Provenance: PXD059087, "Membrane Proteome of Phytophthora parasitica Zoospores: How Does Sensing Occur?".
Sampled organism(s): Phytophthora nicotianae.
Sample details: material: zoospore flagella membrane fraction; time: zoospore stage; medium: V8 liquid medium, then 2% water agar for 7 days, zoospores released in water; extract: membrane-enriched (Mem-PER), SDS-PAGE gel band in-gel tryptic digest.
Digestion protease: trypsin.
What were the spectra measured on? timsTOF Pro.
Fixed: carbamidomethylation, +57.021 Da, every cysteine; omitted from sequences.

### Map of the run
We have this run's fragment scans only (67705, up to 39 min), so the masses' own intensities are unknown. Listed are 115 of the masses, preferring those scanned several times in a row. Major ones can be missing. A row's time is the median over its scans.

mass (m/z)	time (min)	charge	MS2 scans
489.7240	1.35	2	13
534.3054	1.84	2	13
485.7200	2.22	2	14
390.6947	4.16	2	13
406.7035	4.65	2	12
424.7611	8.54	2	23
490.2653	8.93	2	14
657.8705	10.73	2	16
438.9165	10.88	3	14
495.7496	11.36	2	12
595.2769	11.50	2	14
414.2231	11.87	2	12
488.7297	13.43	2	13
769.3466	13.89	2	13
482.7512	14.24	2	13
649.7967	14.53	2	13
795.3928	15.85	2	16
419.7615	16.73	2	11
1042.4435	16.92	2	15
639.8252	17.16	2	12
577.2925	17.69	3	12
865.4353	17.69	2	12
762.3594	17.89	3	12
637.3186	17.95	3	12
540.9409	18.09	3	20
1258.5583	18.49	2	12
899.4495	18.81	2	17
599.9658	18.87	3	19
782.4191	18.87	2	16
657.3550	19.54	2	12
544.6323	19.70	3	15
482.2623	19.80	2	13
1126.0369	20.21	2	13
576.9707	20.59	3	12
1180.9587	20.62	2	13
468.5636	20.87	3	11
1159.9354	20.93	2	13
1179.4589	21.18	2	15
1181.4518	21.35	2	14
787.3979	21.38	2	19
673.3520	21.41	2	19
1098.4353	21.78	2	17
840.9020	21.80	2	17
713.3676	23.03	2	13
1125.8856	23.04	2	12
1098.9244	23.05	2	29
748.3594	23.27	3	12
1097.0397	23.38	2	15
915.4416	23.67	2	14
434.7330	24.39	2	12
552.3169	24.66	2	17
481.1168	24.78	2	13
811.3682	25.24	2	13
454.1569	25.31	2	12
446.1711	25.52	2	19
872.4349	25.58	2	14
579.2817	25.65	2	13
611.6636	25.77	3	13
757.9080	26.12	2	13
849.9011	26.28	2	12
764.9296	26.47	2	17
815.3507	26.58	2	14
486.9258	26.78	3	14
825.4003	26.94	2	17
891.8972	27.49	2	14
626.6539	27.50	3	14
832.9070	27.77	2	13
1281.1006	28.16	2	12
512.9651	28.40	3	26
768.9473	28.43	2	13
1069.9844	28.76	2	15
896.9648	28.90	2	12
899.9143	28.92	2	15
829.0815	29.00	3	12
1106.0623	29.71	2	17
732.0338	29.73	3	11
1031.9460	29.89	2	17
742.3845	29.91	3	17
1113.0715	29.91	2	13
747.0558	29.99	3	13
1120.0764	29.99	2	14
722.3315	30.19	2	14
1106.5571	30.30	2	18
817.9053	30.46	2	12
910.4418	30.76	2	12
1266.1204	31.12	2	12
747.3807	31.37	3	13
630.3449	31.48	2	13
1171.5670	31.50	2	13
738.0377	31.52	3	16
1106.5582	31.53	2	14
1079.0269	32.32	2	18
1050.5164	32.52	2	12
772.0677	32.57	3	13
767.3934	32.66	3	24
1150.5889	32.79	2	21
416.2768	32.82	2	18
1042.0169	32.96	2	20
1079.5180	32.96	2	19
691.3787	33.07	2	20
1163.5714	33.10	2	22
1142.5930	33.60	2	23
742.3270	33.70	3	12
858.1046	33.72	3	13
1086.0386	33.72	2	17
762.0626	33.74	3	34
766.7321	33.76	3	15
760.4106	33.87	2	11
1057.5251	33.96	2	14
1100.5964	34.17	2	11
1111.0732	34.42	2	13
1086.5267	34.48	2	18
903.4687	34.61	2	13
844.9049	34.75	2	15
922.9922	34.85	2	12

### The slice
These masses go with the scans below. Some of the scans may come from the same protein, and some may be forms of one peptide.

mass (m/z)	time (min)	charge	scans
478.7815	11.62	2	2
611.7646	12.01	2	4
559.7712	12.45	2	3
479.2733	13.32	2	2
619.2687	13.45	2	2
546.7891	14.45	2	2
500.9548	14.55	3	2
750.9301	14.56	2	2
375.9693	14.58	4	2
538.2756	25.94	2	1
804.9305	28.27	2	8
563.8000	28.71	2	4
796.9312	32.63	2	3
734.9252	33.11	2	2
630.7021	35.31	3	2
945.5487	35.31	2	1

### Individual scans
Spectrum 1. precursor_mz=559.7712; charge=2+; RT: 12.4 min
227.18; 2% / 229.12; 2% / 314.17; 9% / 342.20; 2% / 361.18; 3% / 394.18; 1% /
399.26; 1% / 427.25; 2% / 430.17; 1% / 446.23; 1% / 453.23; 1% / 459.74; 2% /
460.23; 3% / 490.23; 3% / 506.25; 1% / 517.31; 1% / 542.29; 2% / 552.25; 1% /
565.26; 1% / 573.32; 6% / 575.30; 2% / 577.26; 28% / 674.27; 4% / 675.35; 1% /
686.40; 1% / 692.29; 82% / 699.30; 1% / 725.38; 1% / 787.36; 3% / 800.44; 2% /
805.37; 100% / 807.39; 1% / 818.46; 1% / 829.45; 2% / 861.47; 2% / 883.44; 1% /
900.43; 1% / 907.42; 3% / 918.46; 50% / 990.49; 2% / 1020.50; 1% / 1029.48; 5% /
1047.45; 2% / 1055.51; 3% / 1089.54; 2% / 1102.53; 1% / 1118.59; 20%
Peak labels: y3 +GER 361.18, y4 +E 490.23, y5 +S 577.26, y6 +D 692.29, y7 +L 805.37, y8 +I 918.46, y8++ 459.74, b3 +AEI 314.17, b4 +L 427.25, b5 +D 542.29, y6-H2O 674.27, y7-H2O 787.36, y7-H2O++ 394.18, y9-H2O 1029.48, a4 399.26, ILD internal 342.20
Putative IDs:
#1 AEILDSEGER: confident
Source protein: Stomatin protein (AM587_10008372, W2MCM2)

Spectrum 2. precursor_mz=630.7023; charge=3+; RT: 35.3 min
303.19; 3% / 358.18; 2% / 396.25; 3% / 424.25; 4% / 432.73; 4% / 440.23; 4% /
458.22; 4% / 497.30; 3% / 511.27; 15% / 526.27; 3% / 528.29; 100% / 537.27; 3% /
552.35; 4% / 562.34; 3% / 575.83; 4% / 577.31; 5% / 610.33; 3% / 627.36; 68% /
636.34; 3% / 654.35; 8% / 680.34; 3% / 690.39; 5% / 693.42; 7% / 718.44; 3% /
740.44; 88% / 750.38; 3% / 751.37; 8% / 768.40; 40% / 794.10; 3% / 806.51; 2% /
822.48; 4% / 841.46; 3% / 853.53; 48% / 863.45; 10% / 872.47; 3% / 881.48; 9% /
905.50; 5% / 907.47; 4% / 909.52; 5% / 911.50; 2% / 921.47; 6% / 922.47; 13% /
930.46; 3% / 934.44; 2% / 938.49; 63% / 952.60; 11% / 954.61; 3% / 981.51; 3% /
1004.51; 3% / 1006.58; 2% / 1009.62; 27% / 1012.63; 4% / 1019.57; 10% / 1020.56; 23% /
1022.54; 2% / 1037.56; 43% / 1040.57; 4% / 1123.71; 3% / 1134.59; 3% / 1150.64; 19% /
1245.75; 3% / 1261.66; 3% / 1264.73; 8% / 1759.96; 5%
Peak labels: y4 528.29, y5 +V 627.36, y6 +I 740.44, y7 +L 853.53, y8 +V 952.60, y9 +G 1009.62, b4 458.22, b6 +PV 654.35, b7 +N 768.40, b8 +I 881.48, b9 +G 938.49, b10 +V 1037.56, b11 +L 1150.64, y5-NH3 610.33, y16-NH3 1759.96, b5-H2O 537.27, b6-H2O 636.34, b7-H2O 750.38, b7-NH3 751.37, b8-H2O 863.45, b9-NH3 921.47, b10-H2O 1019.57, PVNI internal 424.25
Putative IDs:
#1 LQDTPVNIGVLIVPQQR: confident
Source protein: Stomatin protein (AM587_10008372, W2MCM2)

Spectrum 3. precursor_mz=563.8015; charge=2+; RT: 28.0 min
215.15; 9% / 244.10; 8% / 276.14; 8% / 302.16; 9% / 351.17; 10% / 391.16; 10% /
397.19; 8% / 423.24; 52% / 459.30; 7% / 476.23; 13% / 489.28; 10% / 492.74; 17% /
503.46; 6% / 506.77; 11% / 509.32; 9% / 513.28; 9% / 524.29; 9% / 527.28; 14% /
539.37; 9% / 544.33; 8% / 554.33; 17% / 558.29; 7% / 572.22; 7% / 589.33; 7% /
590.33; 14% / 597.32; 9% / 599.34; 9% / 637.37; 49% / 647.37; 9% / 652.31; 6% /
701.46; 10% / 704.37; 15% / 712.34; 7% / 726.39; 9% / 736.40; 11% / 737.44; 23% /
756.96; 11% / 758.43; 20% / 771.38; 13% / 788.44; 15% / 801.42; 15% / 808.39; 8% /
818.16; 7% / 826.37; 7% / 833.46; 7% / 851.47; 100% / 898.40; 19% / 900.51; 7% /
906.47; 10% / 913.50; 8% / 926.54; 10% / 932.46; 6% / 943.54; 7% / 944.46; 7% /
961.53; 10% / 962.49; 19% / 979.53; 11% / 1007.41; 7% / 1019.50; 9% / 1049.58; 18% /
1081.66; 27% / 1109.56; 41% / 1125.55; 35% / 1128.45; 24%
Peak labels: y4 423.24, y5 +T 524.29, y6 +L 637.37, y8 +DV 851.47, y9 +Q 979.53, b3 +FQD 391.16, b6 +VLT 704.37, b7 +P 801.42, y8-H2O 833.46, y9-H2O 961.53, y9-NH3 962.49
Putative IDs:
#1 FQDVLTPGLH: confident
Source protein: Stomatin protein (AM587_10008372, W2MCM2)

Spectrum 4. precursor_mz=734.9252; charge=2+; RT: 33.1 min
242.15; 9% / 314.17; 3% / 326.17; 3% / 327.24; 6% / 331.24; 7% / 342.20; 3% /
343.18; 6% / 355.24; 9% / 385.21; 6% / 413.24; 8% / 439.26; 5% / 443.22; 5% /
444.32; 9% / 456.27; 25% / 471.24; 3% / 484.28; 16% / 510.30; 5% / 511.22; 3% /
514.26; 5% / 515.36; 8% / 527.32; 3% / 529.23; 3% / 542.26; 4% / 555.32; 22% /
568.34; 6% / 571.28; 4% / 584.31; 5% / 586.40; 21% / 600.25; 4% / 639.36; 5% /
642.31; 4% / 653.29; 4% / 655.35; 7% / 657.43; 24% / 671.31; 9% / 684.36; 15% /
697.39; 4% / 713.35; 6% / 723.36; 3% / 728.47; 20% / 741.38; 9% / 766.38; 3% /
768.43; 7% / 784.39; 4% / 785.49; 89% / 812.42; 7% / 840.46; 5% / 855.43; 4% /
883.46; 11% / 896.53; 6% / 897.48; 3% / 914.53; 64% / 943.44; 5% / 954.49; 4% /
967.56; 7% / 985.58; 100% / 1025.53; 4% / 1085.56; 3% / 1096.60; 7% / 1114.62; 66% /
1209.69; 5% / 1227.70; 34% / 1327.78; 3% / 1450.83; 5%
Peak labels: y3 +LAK 331.24, y4 +I 444.32, y5 +A 515.36, y6 +A 586.40, y7 +A 657.43, y8 +A 728.47, y9 +G 785.49, y10 +E 914.53, y11 +A 985.58, y12 +E 1114.62, y13 +L 1227.70, b3 +AAV 242.15, b4 +L 355.24, b5 +E 484.28, b6 +A 555.32, b7 +E 684.36, b8 +G 741.38, b9 +A 812.42, b10 +A 883.46, b11 +A 954.49, b12 +A 1025.53, y10-H2O 896.53, y11-H2O 967.56, y12-H2O 1096.60, y13-H2O 1209.69, a4 327.24, LEA internal 314.17, VLE internal 342.20, AVLE internal 413.24
Putative IDs:
#1 AAVLEAEGAAAAILAK: confident
Source protein: Stomatin protein (AM587_10008372, W2MCM2)

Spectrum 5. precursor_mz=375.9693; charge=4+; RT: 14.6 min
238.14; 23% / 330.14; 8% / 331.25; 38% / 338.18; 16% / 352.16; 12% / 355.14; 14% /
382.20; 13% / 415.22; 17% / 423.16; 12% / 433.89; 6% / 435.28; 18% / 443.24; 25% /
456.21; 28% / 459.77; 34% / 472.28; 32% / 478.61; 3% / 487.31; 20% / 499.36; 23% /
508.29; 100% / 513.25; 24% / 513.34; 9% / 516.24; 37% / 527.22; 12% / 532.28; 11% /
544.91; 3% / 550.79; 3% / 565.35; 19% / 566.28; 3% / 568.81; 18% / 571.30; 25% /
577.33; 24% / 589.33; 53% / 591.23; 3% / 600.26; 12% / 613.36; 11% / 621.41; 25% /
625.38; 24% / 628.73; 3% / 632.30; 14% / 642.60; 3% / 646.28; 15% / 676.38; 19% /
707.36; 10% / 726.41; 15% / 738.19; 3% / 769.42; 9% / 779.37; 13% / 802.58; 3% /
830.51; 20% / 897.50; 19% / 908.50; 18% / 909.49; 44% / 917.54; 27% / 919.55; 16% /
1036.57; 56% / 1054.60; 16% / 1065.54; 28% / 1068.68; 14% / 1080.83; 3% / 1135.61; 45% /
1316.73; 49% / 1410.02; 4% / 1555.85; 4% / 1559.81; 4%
Peak labels: y5 589.33, y7 +LK 830.51, y8 +S 917.54, y9 +H 1054.60, y10++ +V 577.33, y11 +Y 1316.73, y9-H2O 1036.57, HSL internal 338.18
Putative IDs:
#1 IAYVHSLKEEAIK: fairly confident
Source protein: Stomatin protein (AM587_10008372, W2MCM2)

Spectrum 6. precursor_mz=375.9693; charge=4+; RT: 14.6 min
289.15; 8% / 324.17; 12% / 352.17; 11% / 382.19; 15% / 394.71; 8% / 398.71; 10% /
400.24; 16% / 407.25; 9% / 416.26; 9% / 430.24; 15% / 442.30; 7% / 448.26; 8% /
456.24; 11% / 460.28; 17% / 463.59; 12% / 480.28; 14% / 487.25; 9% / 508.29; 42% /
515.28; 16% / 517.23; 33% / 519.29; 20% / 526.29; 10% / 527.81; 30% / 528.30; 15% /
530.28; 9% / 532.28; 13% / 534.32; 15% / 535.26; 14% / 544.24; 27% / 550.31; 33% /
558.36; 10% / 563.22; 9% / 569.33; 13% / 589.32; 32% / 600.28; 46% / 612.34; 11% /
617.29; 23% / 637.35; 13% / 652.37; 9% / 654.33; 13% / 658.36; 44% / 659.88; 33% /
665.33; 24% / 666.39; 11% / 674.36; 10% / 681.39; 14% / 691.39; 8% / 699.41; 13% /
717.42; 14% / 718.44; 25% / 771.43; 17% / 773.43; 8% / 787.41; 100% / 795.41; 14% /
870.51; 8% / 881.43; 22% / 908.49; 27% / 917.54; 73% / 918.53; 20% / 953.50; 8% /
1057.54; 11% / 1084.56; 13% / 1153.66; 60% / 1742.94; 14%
Peak labels: y4 460.28, y5 +E 589.32, y6 +K 717.42, y8 +SL 917.54, y9++ +H 527.81, y10 +V 1153.66, y6-H2O 699.41, y7-NH3++ 407.25, y9-NH3++ 519.29, b8-NH3++ 448.26
Putative IDs:
#1 IAYVHSLKEEAIK: fairly confident
Source protein: Stomatin protein (AM587_10008372, W2MCM2)

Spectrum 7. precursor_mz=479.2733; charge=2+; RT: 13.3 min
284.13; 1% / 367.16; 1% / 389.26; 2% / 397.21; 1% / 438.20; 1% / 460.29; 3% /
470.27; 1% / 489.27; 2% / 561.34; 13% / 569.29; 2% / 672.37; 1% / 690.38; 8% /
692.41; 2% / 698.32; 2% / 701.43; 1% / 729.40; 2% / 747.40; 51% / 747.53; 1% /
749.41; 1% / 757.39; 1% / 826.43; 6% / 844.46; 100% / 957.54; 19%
Peak labels: y3 +ITR 389.26, y4 +A 460.29, y5 +T 561.34, y6 +Q(deam) 690.38, y7 +G 747.40, y8 +P 844.46, b4 397.21, b6 +TA 569.29, y6-H2O 672.37, y7-H2O 729.40, parent-H2O++ 470.27, parent 957.54, PGQ(deam) internal 284.13
Putative IDs:
#1 IPGQ(deam)TAITR: confident
Source protein: Stomatin protein (AM587_10008372, W2MCM2)

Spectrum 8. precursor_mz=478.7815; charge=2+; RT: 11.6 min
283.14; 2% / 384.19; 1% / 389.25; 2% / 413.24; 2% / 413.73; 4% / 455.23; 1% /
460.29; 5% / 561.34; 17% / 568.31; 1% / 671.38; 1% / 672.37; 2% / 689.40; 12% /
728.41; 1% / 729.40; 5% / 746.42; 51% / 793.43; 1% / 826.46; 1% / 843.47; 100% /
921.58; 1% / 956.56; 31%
Relative to scan 7, the neutral mass is about 0.98 Da lighter. The peaks in common include scan 7's y3, y4 and y5. Shifted by that mass: scan 7's b6 to 568.31, y6 to 689.40, y7 to 746.42, y8 to 843.47.
Peak labels: y3 +ITR 389.25, y4 +A 460.29, y5 +T 561.34, y6 +Q 689.40, y7 +G 746.42, y8 +P 843.47, b6 568.31, y6-H2O 671.38, y6-NH3 672.37, y7-H2O 728.41, y7-NH3 729.40, y8-H2O++ 413.24, y8-NH3++ 413.73, parent 956.56, PGQ internal 283.14, PGQT internal 384.19, PGQTA internal 455.23
Putative IDs:
#1 IPGQTAITR: confident
Source protein: Stomatin protein (AM587_10008372, W2MCM2)

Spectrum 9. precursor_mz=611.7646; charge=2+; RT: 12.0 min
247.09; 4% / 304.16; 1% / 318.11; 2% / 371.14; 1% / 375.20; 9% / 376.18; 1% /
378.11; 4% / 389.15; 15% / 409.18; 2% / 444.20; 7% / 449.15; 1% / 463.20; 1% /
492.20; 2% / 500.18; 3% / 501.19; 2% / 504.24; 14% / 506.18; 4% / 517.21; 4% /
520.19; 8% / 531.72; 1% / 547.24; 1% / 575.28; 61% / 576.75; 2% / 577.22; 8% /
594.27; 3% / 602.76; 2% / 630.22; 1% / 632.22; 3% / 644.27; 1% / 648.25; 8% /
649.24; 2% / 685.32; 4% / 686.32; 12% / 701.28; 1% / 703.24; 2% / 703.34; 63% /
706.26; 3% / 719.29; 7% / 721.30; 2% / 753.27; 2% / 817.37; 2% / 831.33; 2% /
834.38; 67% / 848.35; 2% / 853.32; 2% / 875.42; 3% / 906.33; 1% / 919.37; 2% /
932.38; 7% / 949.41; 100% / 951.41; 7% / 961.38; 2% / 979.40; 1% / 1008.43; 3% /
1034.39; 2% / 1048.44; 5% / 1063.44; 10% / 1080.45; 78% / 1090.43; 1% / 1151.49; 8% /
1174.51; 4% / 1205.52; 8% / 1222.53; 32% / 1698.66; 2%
Peak labels: y2 +ER 304.16, y3 +A 375.20, y4 +E 504.24, y5 +A 575.28, y6 +Q 703.34, y7 +M 834.38, y8 +D 949.41, y9 +M 1080.45, y10 +A 1151.49, b4 389.15, b5 +M 520.19, b6 +Q 648.25, b7 +A 719.29, b9 +EA 919.37, y6-H2O 685.32, y6-NH3 686.32, y7-NH3++ 409.18, y8-NH3 932.38, y9-H2O++ 531.72, b4-H2O 371.14, b7-H2O 701.28, parent-H2O++ 602.76, parent 1222.53, AMD internal 318.11, MDM internal 378.11, AMDM internal 449.15, MDMQ internal 506.18
Putative IDs:
#1 AAMDMQAEAER: confident
Source protein: Stomatin protein (AM587_10008372, W2MCM2)

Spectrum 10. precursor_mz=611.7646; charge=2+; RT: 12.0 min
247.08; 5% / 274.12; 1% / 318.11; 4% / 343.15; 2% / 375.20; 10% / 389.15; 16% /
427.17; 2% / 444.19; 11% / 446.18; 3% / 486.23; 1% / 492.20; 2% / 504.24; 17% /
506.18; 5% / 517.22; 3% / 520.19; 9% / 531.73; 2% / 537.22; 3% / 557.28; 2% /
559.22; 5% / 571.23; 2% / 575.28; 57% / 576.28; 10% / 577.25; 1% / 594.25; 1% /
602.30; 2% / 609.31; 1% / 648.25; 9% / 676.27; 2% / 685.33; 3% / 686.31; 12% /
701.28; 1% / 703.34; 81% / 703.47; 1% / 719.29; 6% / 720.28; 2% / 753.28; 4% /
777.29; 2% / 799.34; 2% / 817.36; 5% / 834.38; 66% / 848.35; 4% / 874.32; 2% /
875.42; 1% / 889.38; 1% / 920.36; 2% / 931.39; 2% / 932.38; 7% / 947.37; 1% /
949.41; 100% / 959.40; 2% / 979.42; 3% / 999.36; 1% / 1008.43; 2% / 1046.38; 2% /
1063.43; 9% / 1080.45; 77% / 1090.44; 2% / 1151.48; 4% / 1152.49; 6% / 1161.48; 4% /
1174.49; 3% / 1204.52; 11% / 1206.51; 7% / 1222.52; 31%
Same precursor as scan 9 and at about the same time. Shared peaks include scan 9's y3, y4, y5, y6, y7, y8, y9 and y10.
Peak labels: y3 +AER 375.20, y4 +E 504.24, y5 +A 575.28, y6 +Q 703.34, y7 +M 834.38, y8 +D 949.41, y9 +M 1080.45, y10 +A 1151.48, b3 +AAM 274.12, b4 +D 389.15, b5 +M 520.19, b6 +Q 648.25, b7 +A 719.29, y4-H2O 486.23, y5-H2O 557.28, y6-H2O 685.33, y6-NH3 686.31, y7-NH3 817.36, y8-H2O 931.39, y8-NH3 932.38, y9-NH3 1063.43, y9-H2O++ 531.73, b7-H2O 701.28, a5 492.20, parent 1222.52, MD internal 247.08, AMD internal 318.11, MDMQ internal 506.18
Putative IDs:
#1 AAMDMQAEAER: confident
Source protein: Stomatin protein (AM587_10008372, W2MCM2)

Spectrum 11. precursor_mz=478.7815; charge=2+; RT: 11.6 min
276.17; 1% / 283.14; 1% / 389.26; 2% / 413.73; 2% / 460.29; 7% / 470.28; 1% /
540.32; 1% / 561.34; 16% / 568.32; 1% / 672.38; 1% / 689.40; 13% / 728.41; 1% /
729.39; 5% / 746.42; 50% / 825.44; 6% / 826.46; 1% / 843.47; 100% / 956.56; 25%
The same precursor as scan 8 and at about the same time. The peaks in common include scan 8's b6, y3, y4, y5, y6, y7 and y8.
Peak labels: y2 +TR 276.17, y3 +I 389.26, y4 +A 460.29, y5 +T 561.34, y6 +Q 689.40, y7 +G 746.42, y8 +P 843.47, b6 568.32, y6-NH3 672.38, y7-H2O 728.41, y7-NH3 729.39, y8-NH3 826.46, y8-NH3++ 413.73, parent-NH3++ 470.28, parent 956.56, PGQ internal 283.14
Putative IDs:
#1 IPGQTAITR: confident
Source protein: Stomatin protein (AM587_10008372, W2MCM2)

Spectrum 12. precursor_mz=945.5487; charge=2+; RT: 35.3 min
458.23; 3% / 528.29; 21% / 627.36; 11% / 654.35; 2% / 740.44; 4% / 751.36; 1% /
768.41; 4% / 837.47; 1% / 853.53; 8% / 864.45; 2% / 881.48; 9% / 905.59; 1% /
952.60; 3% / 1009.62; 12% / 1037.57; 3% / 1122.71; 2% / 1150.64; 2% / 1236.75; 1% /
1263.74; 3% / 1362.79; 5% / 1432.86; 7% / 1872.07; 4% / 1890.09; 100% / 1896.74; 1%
Same neutral mass as scan 2, at another charge and at about the same time. Recurring here: that scan's b10, b11, y4, y5, y6, y7, y8 and y9.
Peak labels: y4 528.29, y5 +V 627.36, y6 +I 740.44, y7 +L 853.53, y8 +V 952.60, y9 +G 1009.62, y10 +I 1122.71, y11 +N 1236.75, y13 +PV 1432.86, b4 458.23, b6 +PV 654.35, b8 +NI 881.48, b10 +GV 1037.57, b11 +L 1150.64, b12 +I 1263.74, b13 +V 1362.79, b7-NH3 751.36, b8-NH3 864.45, parent 1890.09
Putative IDs:
#1 LQDTPVNIGVLIVPQQR: confident
Source protein: Stomatin protein (AM587_10008372, W2MCM2)

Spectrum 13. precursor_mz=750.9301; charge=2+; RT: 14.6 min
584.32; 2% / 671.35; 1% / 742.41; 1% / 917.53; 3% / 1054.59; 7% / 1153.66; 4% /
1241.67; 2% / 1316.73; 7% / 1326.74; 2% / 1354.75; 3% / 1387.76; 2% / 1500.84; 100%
The same neutral mass as scan 5, at another charge and at about the same time. The peaks in common include that scan's y8, y9 and y11.
Peak labels: y8 917.53, y9 +H 1054.59, y10 +V 1153.66, y11 +Y 1316.73, y12 +A 1387.76, b5 584.32, b6 +S 671.35, b12 1354.75, a12 1326.74, parent-NH3++ 742.41, parent 1500.84
Putative IDs:
#1 IAYVHSLKEEAIK: confident
Source protein: Stomatin protein (AM587_10008372, W2MCM2)

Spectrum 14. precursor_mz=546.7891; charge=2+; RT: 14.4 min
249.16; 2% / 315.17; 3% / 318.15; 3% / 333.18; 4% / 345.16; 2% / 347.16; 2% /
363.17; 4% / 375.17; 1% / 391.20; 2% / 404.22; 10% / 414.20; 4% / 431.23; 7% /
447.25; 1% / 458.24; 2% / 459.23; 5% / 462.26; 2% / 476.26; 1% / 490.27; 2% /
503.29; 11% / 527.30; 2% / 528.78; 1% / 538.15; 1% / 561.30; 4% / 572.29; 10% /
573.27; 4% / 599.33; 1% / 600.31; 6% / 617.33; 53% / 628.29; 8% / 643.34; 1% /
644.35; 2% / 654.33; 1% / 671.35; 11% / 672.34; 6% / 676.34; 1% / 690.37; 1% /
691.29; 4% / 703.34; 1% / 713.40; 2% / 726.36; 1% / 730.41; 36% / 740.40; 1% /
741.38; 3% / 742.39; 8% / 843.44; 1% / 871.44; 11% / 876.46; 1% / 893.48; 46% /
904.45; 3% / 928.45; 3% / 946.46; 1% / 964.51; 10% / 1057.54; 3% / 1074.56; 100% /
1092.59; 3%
Peak labels: y3 +EGK 333.18, y4 +A 404.22, y5 +V 503.29, y6 +N 617.33, y7 +I 730.41, y8 +Y 893.48, y8++ 447.25, y9 +A 964.51, b3 +QAY 363.17, b4 +I 476.26, b9 946.46, y3-H2O 315.17, y6-NH3 600.31, y8-NH3 876.46, b3-H2O 345.16, b4-H2O 458.24, b4-NH3 459.23, b5-H2O 572.29, b5-NH3 573.27, b6-H2O 671.35, b6-NH3 672.34, b7-H2O 742.39, b8-H2O 871.44, b9-H2O 928.45, YIN internal 391.20, NVAE internal 414.20, YINV internal 490.27
Putative IDs:
#1 QAYINVAEGK: confident
Source protein: Stomatin protein (AM587_10008372, W2MCM2)

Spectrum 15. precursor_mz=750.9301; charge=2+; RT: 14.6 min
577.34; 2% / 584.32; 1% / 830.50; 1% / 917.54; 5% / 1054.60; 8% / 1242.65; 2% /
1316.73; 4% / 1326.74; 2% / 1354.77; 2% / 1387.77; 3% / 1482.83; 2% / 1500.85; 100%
The same precursor as scan 13 and at about the same time. Recurring here: that scan's b5, b12, y8, y9, y11 and y12.
Peak labels: y7 830.50, y8 +S 917.54, y9 +H 1054.60, y10++ +V 577.34, y11 +Y 1316.73, y12 +A 1387.77, b5 584.32, b12 1354.77, parent 1500.85
Putative IDs:
#1 IAYVHSLKEEAIK: confident
Source protein: Stomatin protein (AM587_10008372, W2MCM2)

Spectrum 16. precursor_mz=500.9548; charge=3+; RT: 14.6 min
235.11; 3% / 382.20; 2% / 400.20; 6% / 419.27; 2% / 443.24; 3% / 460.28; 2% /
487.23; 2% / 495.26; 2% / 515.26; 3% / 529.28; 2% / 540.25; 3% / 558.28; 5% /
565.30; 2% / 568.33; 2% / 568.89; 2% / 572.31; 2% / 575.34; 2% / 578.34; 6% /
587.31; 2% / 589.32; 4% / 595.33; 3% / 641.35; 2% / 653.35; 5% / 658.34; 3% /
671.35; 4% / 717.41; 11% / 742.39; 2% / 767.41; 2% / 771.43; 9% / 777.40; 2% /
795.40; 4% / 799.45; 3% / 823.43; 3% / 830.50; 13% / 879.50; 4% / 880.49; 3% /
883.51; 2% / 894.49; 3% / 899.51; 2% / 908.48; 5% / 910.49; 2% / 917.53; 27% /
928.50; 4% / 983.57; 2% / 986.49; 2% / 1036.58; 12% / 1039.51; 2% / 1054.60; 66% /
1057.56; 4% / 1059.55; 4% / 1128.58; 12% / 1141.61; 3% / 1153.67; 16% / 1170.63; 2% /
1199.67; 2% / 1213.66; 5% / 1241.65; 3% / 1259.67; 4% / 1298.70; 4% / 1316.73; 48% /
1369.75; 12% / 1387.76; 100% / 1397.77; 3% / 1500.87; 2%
Same neutral mass as scan 13, in a different charge state and at about the same time. Shared peaks include scan 13's b6, y8, y9, y10, y11 and y12.
Peak labels: y4 460.28, y5 +E 589.32, y6 +K 717.41, y7 +L 830.50, y8 +S 917.53, y9 +H 1054.60, y10 +V 1153.67, y11 +Y 1316.73, y12 +A 1387.76, b6 671.35, b10 1170.63, b11 +A 1241.65, y4-NH3 443.24, y8-H2O 899.51, y9-H2O 1036.58, y10-H2O++ 568.33, y11-H2O 1298.70, y12-H2O 1369.75, b6-H2O 653.35, a11 1213.66, YVHS internal 487.23
Putative IDs:
#1 IAYVHSLKEEAIK: confident
Source protein: Stomatin protein (AM587_10008372, W2MCM2)

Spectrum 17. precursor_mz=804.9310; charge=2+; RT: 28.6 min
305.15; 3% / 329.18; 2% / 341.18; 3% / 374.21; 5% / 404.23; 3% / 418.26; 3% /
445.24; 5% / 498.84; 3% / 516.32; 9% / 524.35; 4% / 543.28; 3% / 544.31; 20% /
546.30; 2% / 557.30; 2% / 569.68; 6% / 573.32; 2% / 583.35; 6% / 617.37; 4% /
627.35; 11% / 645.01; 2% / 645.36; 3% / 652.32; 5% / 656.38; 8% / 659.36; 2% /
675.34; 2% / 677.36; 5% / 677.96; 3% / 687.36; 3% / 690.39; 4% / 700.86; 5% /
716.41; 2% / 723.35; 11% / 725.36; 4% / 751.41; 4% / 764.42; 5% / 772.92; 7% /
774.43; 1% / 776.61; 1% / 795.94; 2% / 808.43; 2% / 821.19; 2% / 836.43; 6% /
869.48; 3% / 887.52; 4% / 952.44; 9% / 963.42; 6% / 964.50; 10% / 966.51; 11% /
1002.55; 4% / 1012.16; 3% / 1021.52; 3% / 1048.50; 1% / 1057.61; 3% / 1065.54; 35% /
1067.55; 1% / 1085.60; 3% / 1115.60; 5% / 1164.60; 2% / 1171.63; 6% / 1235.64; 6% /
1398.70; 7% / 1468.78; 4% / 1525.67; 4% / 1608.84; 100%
Peak labels: y6 723.35, y7 +L 836.43, y9 +TQ 1065.54, y10 +V 1164.60, y11 +A 1235.64, y12 +Y 1398.70, b3 +PLY 374.21, b4 +A 445.24, b5 +V 544.31, b6 +T 645.36, b10 1085.60, y9-NH3 1048.50, b6-H2O 627.35, b8-NH3 869.48, a6 617.37, a10 1057.61, parent-CH4SO++ 772.92, parent 1608.84, VTQ internal 329.18
Putative IDs:
#1 PLYAVTQLAQTTM(ox)R: confident
Source protein: Stomatin protein (AM587_10008372, W2MCM2)

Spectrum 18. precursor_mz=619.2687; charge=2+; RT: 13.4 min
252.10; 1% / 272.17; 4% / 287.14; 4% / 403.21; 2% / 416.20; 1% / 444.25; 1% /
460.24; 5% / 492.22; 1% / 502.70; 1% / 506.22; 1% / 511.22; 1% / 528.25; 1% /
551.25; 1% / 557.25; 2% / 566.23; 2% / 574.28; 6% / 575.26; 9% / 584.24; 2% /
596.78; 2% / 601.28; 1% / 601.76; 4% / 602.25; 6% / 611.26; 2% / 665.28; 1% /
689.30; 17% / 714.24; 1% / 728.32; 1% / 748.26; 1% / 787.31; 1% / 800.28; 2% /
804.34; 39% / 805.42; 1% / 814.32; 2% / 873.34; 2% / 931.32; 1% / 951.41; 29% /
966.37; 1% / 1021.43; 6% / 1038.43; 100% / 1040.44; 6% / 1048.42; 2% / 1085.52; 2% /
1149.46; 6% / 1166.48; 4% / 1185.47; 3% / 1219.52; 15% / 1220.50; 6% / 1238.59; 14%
Peak labels: y2 +PR 272.17, y3 +M 403.21, y4 +G 460.24, y5 +N 574.28, y6 +D 689.30, y7 +D 804.34, y8 +F 951.41, y9 +S 1038.43, b3 +AQS 287.14, b9 966.37, y5-NH3 557.25, y7-NH3 787.31, y10-NH3 1149.46, b4-H2O 416.20
Putative IDs:
#1 AQSFDDNGMPR: confident
Source protein: Stomatin protein (AM587_10008372, W2MCM2)

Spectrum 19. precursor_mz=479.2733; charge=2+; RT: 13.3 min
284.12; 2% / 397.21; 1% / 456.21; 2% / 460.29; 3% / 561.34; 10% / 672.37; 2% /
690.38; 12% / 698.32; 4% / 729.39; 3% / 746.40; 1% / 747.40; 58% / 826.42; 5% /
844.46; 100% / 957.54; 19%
The same precursor as scan 7 and at about the same time. Recurring here: scan 7's b4, y4, y5, y6, y7 and y8.
Peak labels: y4 460.29, y5 +T 561.34, y6 +Q(deam) 690.38, y7 +G 747.40, y8 +P 844.46, b4 397.21, y6-H2O 672.37, y7-H2O 729.39, parent 957.54, PGQ(deam) internal 284.12, PGQ(deam)TA internal 456.21
Putative IDs:
#1 IPGQ(deam)TAITR: confident
Source protein: Stomatin protein (AM587_10008372, W2MCM2)

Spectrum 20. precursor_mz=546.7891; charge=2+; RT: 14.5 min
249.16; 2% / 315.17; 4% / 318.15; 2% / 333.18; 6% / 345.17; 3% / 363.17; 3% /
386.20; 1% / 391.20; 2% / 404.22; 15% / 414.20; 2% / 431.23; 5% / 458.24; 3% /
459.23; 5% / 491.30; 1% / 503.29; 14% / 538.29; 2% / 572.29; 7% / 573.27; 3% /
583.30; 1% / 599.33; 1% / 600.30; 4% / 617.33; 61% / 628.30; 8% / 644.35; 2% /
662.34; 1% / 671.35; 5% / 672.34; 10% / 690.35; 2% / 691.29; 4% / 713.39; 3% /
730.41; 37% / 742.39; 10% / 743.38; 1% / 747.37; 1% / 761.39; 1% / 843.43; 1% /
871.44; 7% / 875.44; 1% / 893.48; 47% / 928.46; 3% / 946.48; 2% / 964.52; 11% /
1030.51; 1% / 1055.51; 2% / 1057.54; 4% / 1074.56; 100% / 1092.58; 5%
Same precursor as scan 14 and at about the same time. The peaks in common include scan 14's b9, y3, y4, y5, y6, y7, y8 and y9.
Peak labels: y3 +EGK 333.18, y4 +A 404.22, y5 +V 503.29, y6 +N 617.33, y7 +I 730.41, y8 +Y 893.48, y9 +A 964.52, b3 +QAY 363.17, b9 946.48, y3-H2O 315.17, y4-H2O 386.20, y6-NH3 600.30, y7-NH3 713.39, b4-H2O 458.24, b4-NH3 459.23, b5-H2O 572.29, b5-NH3 573.27, b6-H2O 671.35, b6-NH3 672.34, b7-H2O 742.39, b7-NH3 743.38, b8-H2O 871.44, b9-H2O 928.46, parent 1092.58, NVAE internal 414.20
Putative IDs:
#1 QAYINVAEGK: confident
Source protein: Stomatin protein (AM587_10008372, W2MCM2)

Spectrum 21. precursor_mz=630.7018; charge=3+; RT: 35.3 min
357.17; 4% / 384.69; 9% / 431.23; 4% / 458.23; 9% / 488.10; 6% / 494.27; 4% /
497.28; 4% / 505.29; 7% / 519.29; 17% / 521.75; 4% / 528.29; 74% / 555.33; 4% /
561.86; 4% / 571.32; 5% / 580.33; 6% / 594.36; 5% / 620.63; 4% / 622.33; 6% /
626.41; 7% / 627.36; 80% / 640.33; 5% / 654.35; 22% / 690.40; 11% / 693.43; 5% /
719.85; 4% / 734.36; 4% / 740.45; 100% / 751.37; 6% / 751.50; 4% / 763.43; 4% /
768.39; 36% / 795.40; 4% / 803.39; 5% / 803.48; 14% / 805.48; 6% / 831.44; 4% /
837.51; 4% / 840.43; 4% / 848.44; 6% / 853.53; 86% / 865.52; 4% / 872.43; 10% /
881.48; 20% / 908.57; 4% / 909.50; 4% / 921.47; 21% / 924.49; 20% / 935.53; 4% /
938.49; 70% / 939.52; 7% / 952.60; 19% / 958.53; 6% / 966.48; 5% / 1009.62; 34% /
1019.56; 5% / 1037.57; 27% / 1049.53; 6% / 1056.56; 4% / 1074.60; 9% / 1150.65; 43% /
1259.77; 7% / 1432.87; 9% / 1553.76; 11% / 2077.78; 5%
Same neutral mass as scan 12, in a different charge state and at about the same time. Recurring here: that scan's b11, y4, y5, y6, y7, y8, y9 and y13.
Peak labels: y3 +QQR 431.23, y4 +P 528.29, y5 +V 627.36, y6 +I 740.45, y7 +L 853.53, y8 +V 952.60, y9 +G 1009.62, y13 1432.87, b3 +LQD 357.17, b4 +T 458.23, b6 +PV 654.35, b7 +N 768.39, b8 +I 881.48, b9 +G 938.49, b10 +V 1037.57, b11 +L 1150.65, b7-NH3 751.37, b9-NH3 921.47, b10-H2O 1019.56
Putative IDs:
#1 LQDTPVNIGVLIVPQQR: confident
Source protein: Stomatin protein (AM587_10008372, W2MCM2)

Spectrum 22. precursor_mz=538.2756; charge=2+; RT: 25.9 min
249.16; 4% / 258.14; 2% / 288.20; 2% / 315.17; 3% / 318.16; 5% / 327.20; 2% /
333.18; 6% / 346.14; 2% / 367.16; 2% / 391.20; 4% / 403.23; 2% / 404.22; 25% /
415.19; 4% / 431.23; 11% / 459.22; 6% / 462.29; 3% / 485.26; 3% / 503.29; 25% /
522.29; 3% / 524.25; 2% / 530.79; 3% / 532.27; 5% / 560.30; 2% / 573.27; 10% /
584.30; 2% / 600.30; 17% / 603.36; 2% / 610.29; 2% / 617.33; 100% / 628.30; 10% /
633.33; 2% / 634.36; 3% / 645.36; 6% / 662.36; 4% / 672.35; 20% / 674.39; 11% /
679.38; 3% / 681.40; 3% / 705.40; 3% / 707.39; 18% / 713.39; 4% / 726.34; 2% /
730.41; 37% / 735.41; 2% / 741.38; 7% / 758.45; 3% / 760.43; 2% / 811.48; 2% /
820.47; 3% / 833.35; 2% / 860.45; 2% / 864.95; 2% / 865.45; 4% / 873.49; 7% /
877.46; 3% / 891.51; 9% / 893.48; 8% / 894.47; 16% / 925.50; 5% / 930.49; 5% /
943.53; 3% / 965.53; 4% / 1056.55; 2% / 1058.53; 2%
Relative to scan 14, the neutral mass is about 17.03 Da lighter. Shared peaks include that scan's y3, y4, y5, y6, y7 and y8. Moved by the same mass: scan 14's b3 to 346.14, b4 to 459.22.
Peak labels: y3 +EGK 333.18, y4 +A 404.22, y5 +V 503.29, y6 +N 617.33, y7 +I 730.41, y8 +Y 893.48, b3 +(pyro)-QAY 346.14, b4 +I 459.22, b5 +N 573.27, b6 +V 672.35, y3-H2O 315.17, y6-NH3 600.30, y7-NH3 713.39, b7-NH3 726.34, a4 431.23, INV internal 327.20, YIN internal 391.20
Putative IDs:
#1 (pyro)-QAYINVAEGK: confident
Source protein: Stomatin protein (AM587_10008372, W2MCM2)

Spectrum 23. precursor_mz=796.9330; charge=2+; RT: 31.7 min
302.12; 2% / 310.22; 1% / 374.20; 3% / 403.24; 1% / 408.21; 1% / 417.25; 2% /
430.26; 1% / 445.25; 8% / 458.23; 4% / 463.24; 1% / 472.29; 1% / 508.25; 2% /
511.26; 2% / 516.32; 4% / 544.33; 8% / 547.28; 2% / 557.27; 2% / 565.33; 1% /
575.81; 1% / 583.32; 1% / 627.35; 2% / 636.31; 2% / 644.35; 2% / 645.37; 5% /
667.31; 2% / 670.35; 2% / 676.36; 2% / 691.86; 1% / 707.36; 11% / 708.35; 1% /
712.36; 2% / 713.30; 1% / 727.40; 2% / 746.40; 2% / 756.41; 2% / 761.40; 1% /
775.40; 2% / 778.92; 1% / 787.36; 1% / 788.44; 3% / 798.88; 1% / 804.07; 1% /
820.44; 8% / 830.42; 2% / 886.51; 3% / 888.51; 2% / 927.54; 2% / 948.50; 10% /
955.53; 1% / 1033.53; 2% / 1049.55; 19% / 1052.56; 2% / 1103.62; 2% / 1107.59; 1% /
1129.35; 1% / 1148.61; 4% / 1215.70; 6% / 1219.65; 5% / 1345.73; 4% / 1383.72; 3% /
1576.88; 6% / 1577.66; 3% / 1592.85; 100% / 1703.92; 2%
Compared with scan 17, this peptide measures about 16.00 Da lighter. Recurring here: that scan's b3, b4 and b6. Shifted by that mass: that scan's y6 to 707.36, y7 to 820.44, y9 to 1049.55, y10 to 1148.61, y11 to 1219.65.
Peak labels: y4 508.25, y5 +Q 636.31, y6 +A 707.36, y7 +L 820.44, y8 +Q 948.50, y9 +T 1049.55, y10 +V 1148.61, y11 +A 1219.65, y12++ +Y 691.86, b3 +PLY 374.20, b4 +A 445.25, b6 +VT 645.37, b8 +QL 886.51, b6-H2O 627.35, a4 417.25, parent 1592.85
Putative IDs:
#1 PLYAVTQLAQTTMR: confident
Source protein: Stomatin protein (AM587_10008372, W2MCM2)

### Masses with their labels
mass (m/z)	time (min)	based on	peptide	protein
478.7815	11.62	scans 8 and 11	IPGQTAITR	Stomatin protein (W2MCM2)
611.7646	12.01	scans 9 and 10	AAMDMQAEAER	Stomatin protein (W2MCM2)
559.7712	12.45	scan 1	AEILDSEGER	Stomatin protein (W2MCM2)
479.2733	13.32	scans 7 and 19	IPGQ(deam)TAITR	Stomatin protein (W2MCM2)
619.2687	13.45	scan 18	AQSFDDNGMPR	Stomatin protein (W2MCM2)
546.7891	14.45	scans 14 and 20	QAYINVAEGK	Stomatin protein (W2MCM2)
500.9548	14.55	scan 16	IAYVHSLKEEAIK	Stomatin protein (W2MCM2)
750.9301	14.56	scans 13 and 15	IAYVHSLKEEAIK	Stomatin protein (W2MCM2)
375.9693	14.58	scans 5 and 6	IAYVHSLKEEAIK	Stomatin protein (W2MCM2)
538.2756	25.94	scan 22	(pyro)-QAYINVAEGK	Stomatin protein (W2MCM2)
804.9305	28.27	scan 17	PLYAVTQLAQTTM(ox)R	Stomatin protein (W2MCM2)
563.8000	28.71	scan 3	FQDVLTPGLH	Stomatin protein (W2MCM2)
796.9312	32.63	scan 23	PLYAVTQLAQTTMR	Stomatin protein (W2MCM2)
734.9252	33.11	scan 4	AAVLEAEGAAAAILAK	Stomatin protein (W2MCM2)
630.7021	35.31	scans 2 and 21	LQDTPVNIGVLIVPQQR	Stomatin protein (W2MCM2)
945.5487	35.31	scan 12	LQDTPVNIGVLIVPQQR	Stomatin protein (W2MCM2)

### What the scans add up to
- Scans 1, 2, 3, 4, 5, 6, 7, 8, 9, 10, 11, 12, 13, 14, 15, 16, 17, 18, 19, 20, 21, 22 and 23: 10 peptides of Stomatin protein (AM587_10008372, W2MCM2). These scans cover residues 46-73, 83-92, 101-122, 150-163, 216-226, 230-249 and 252-267 of its 376 residues.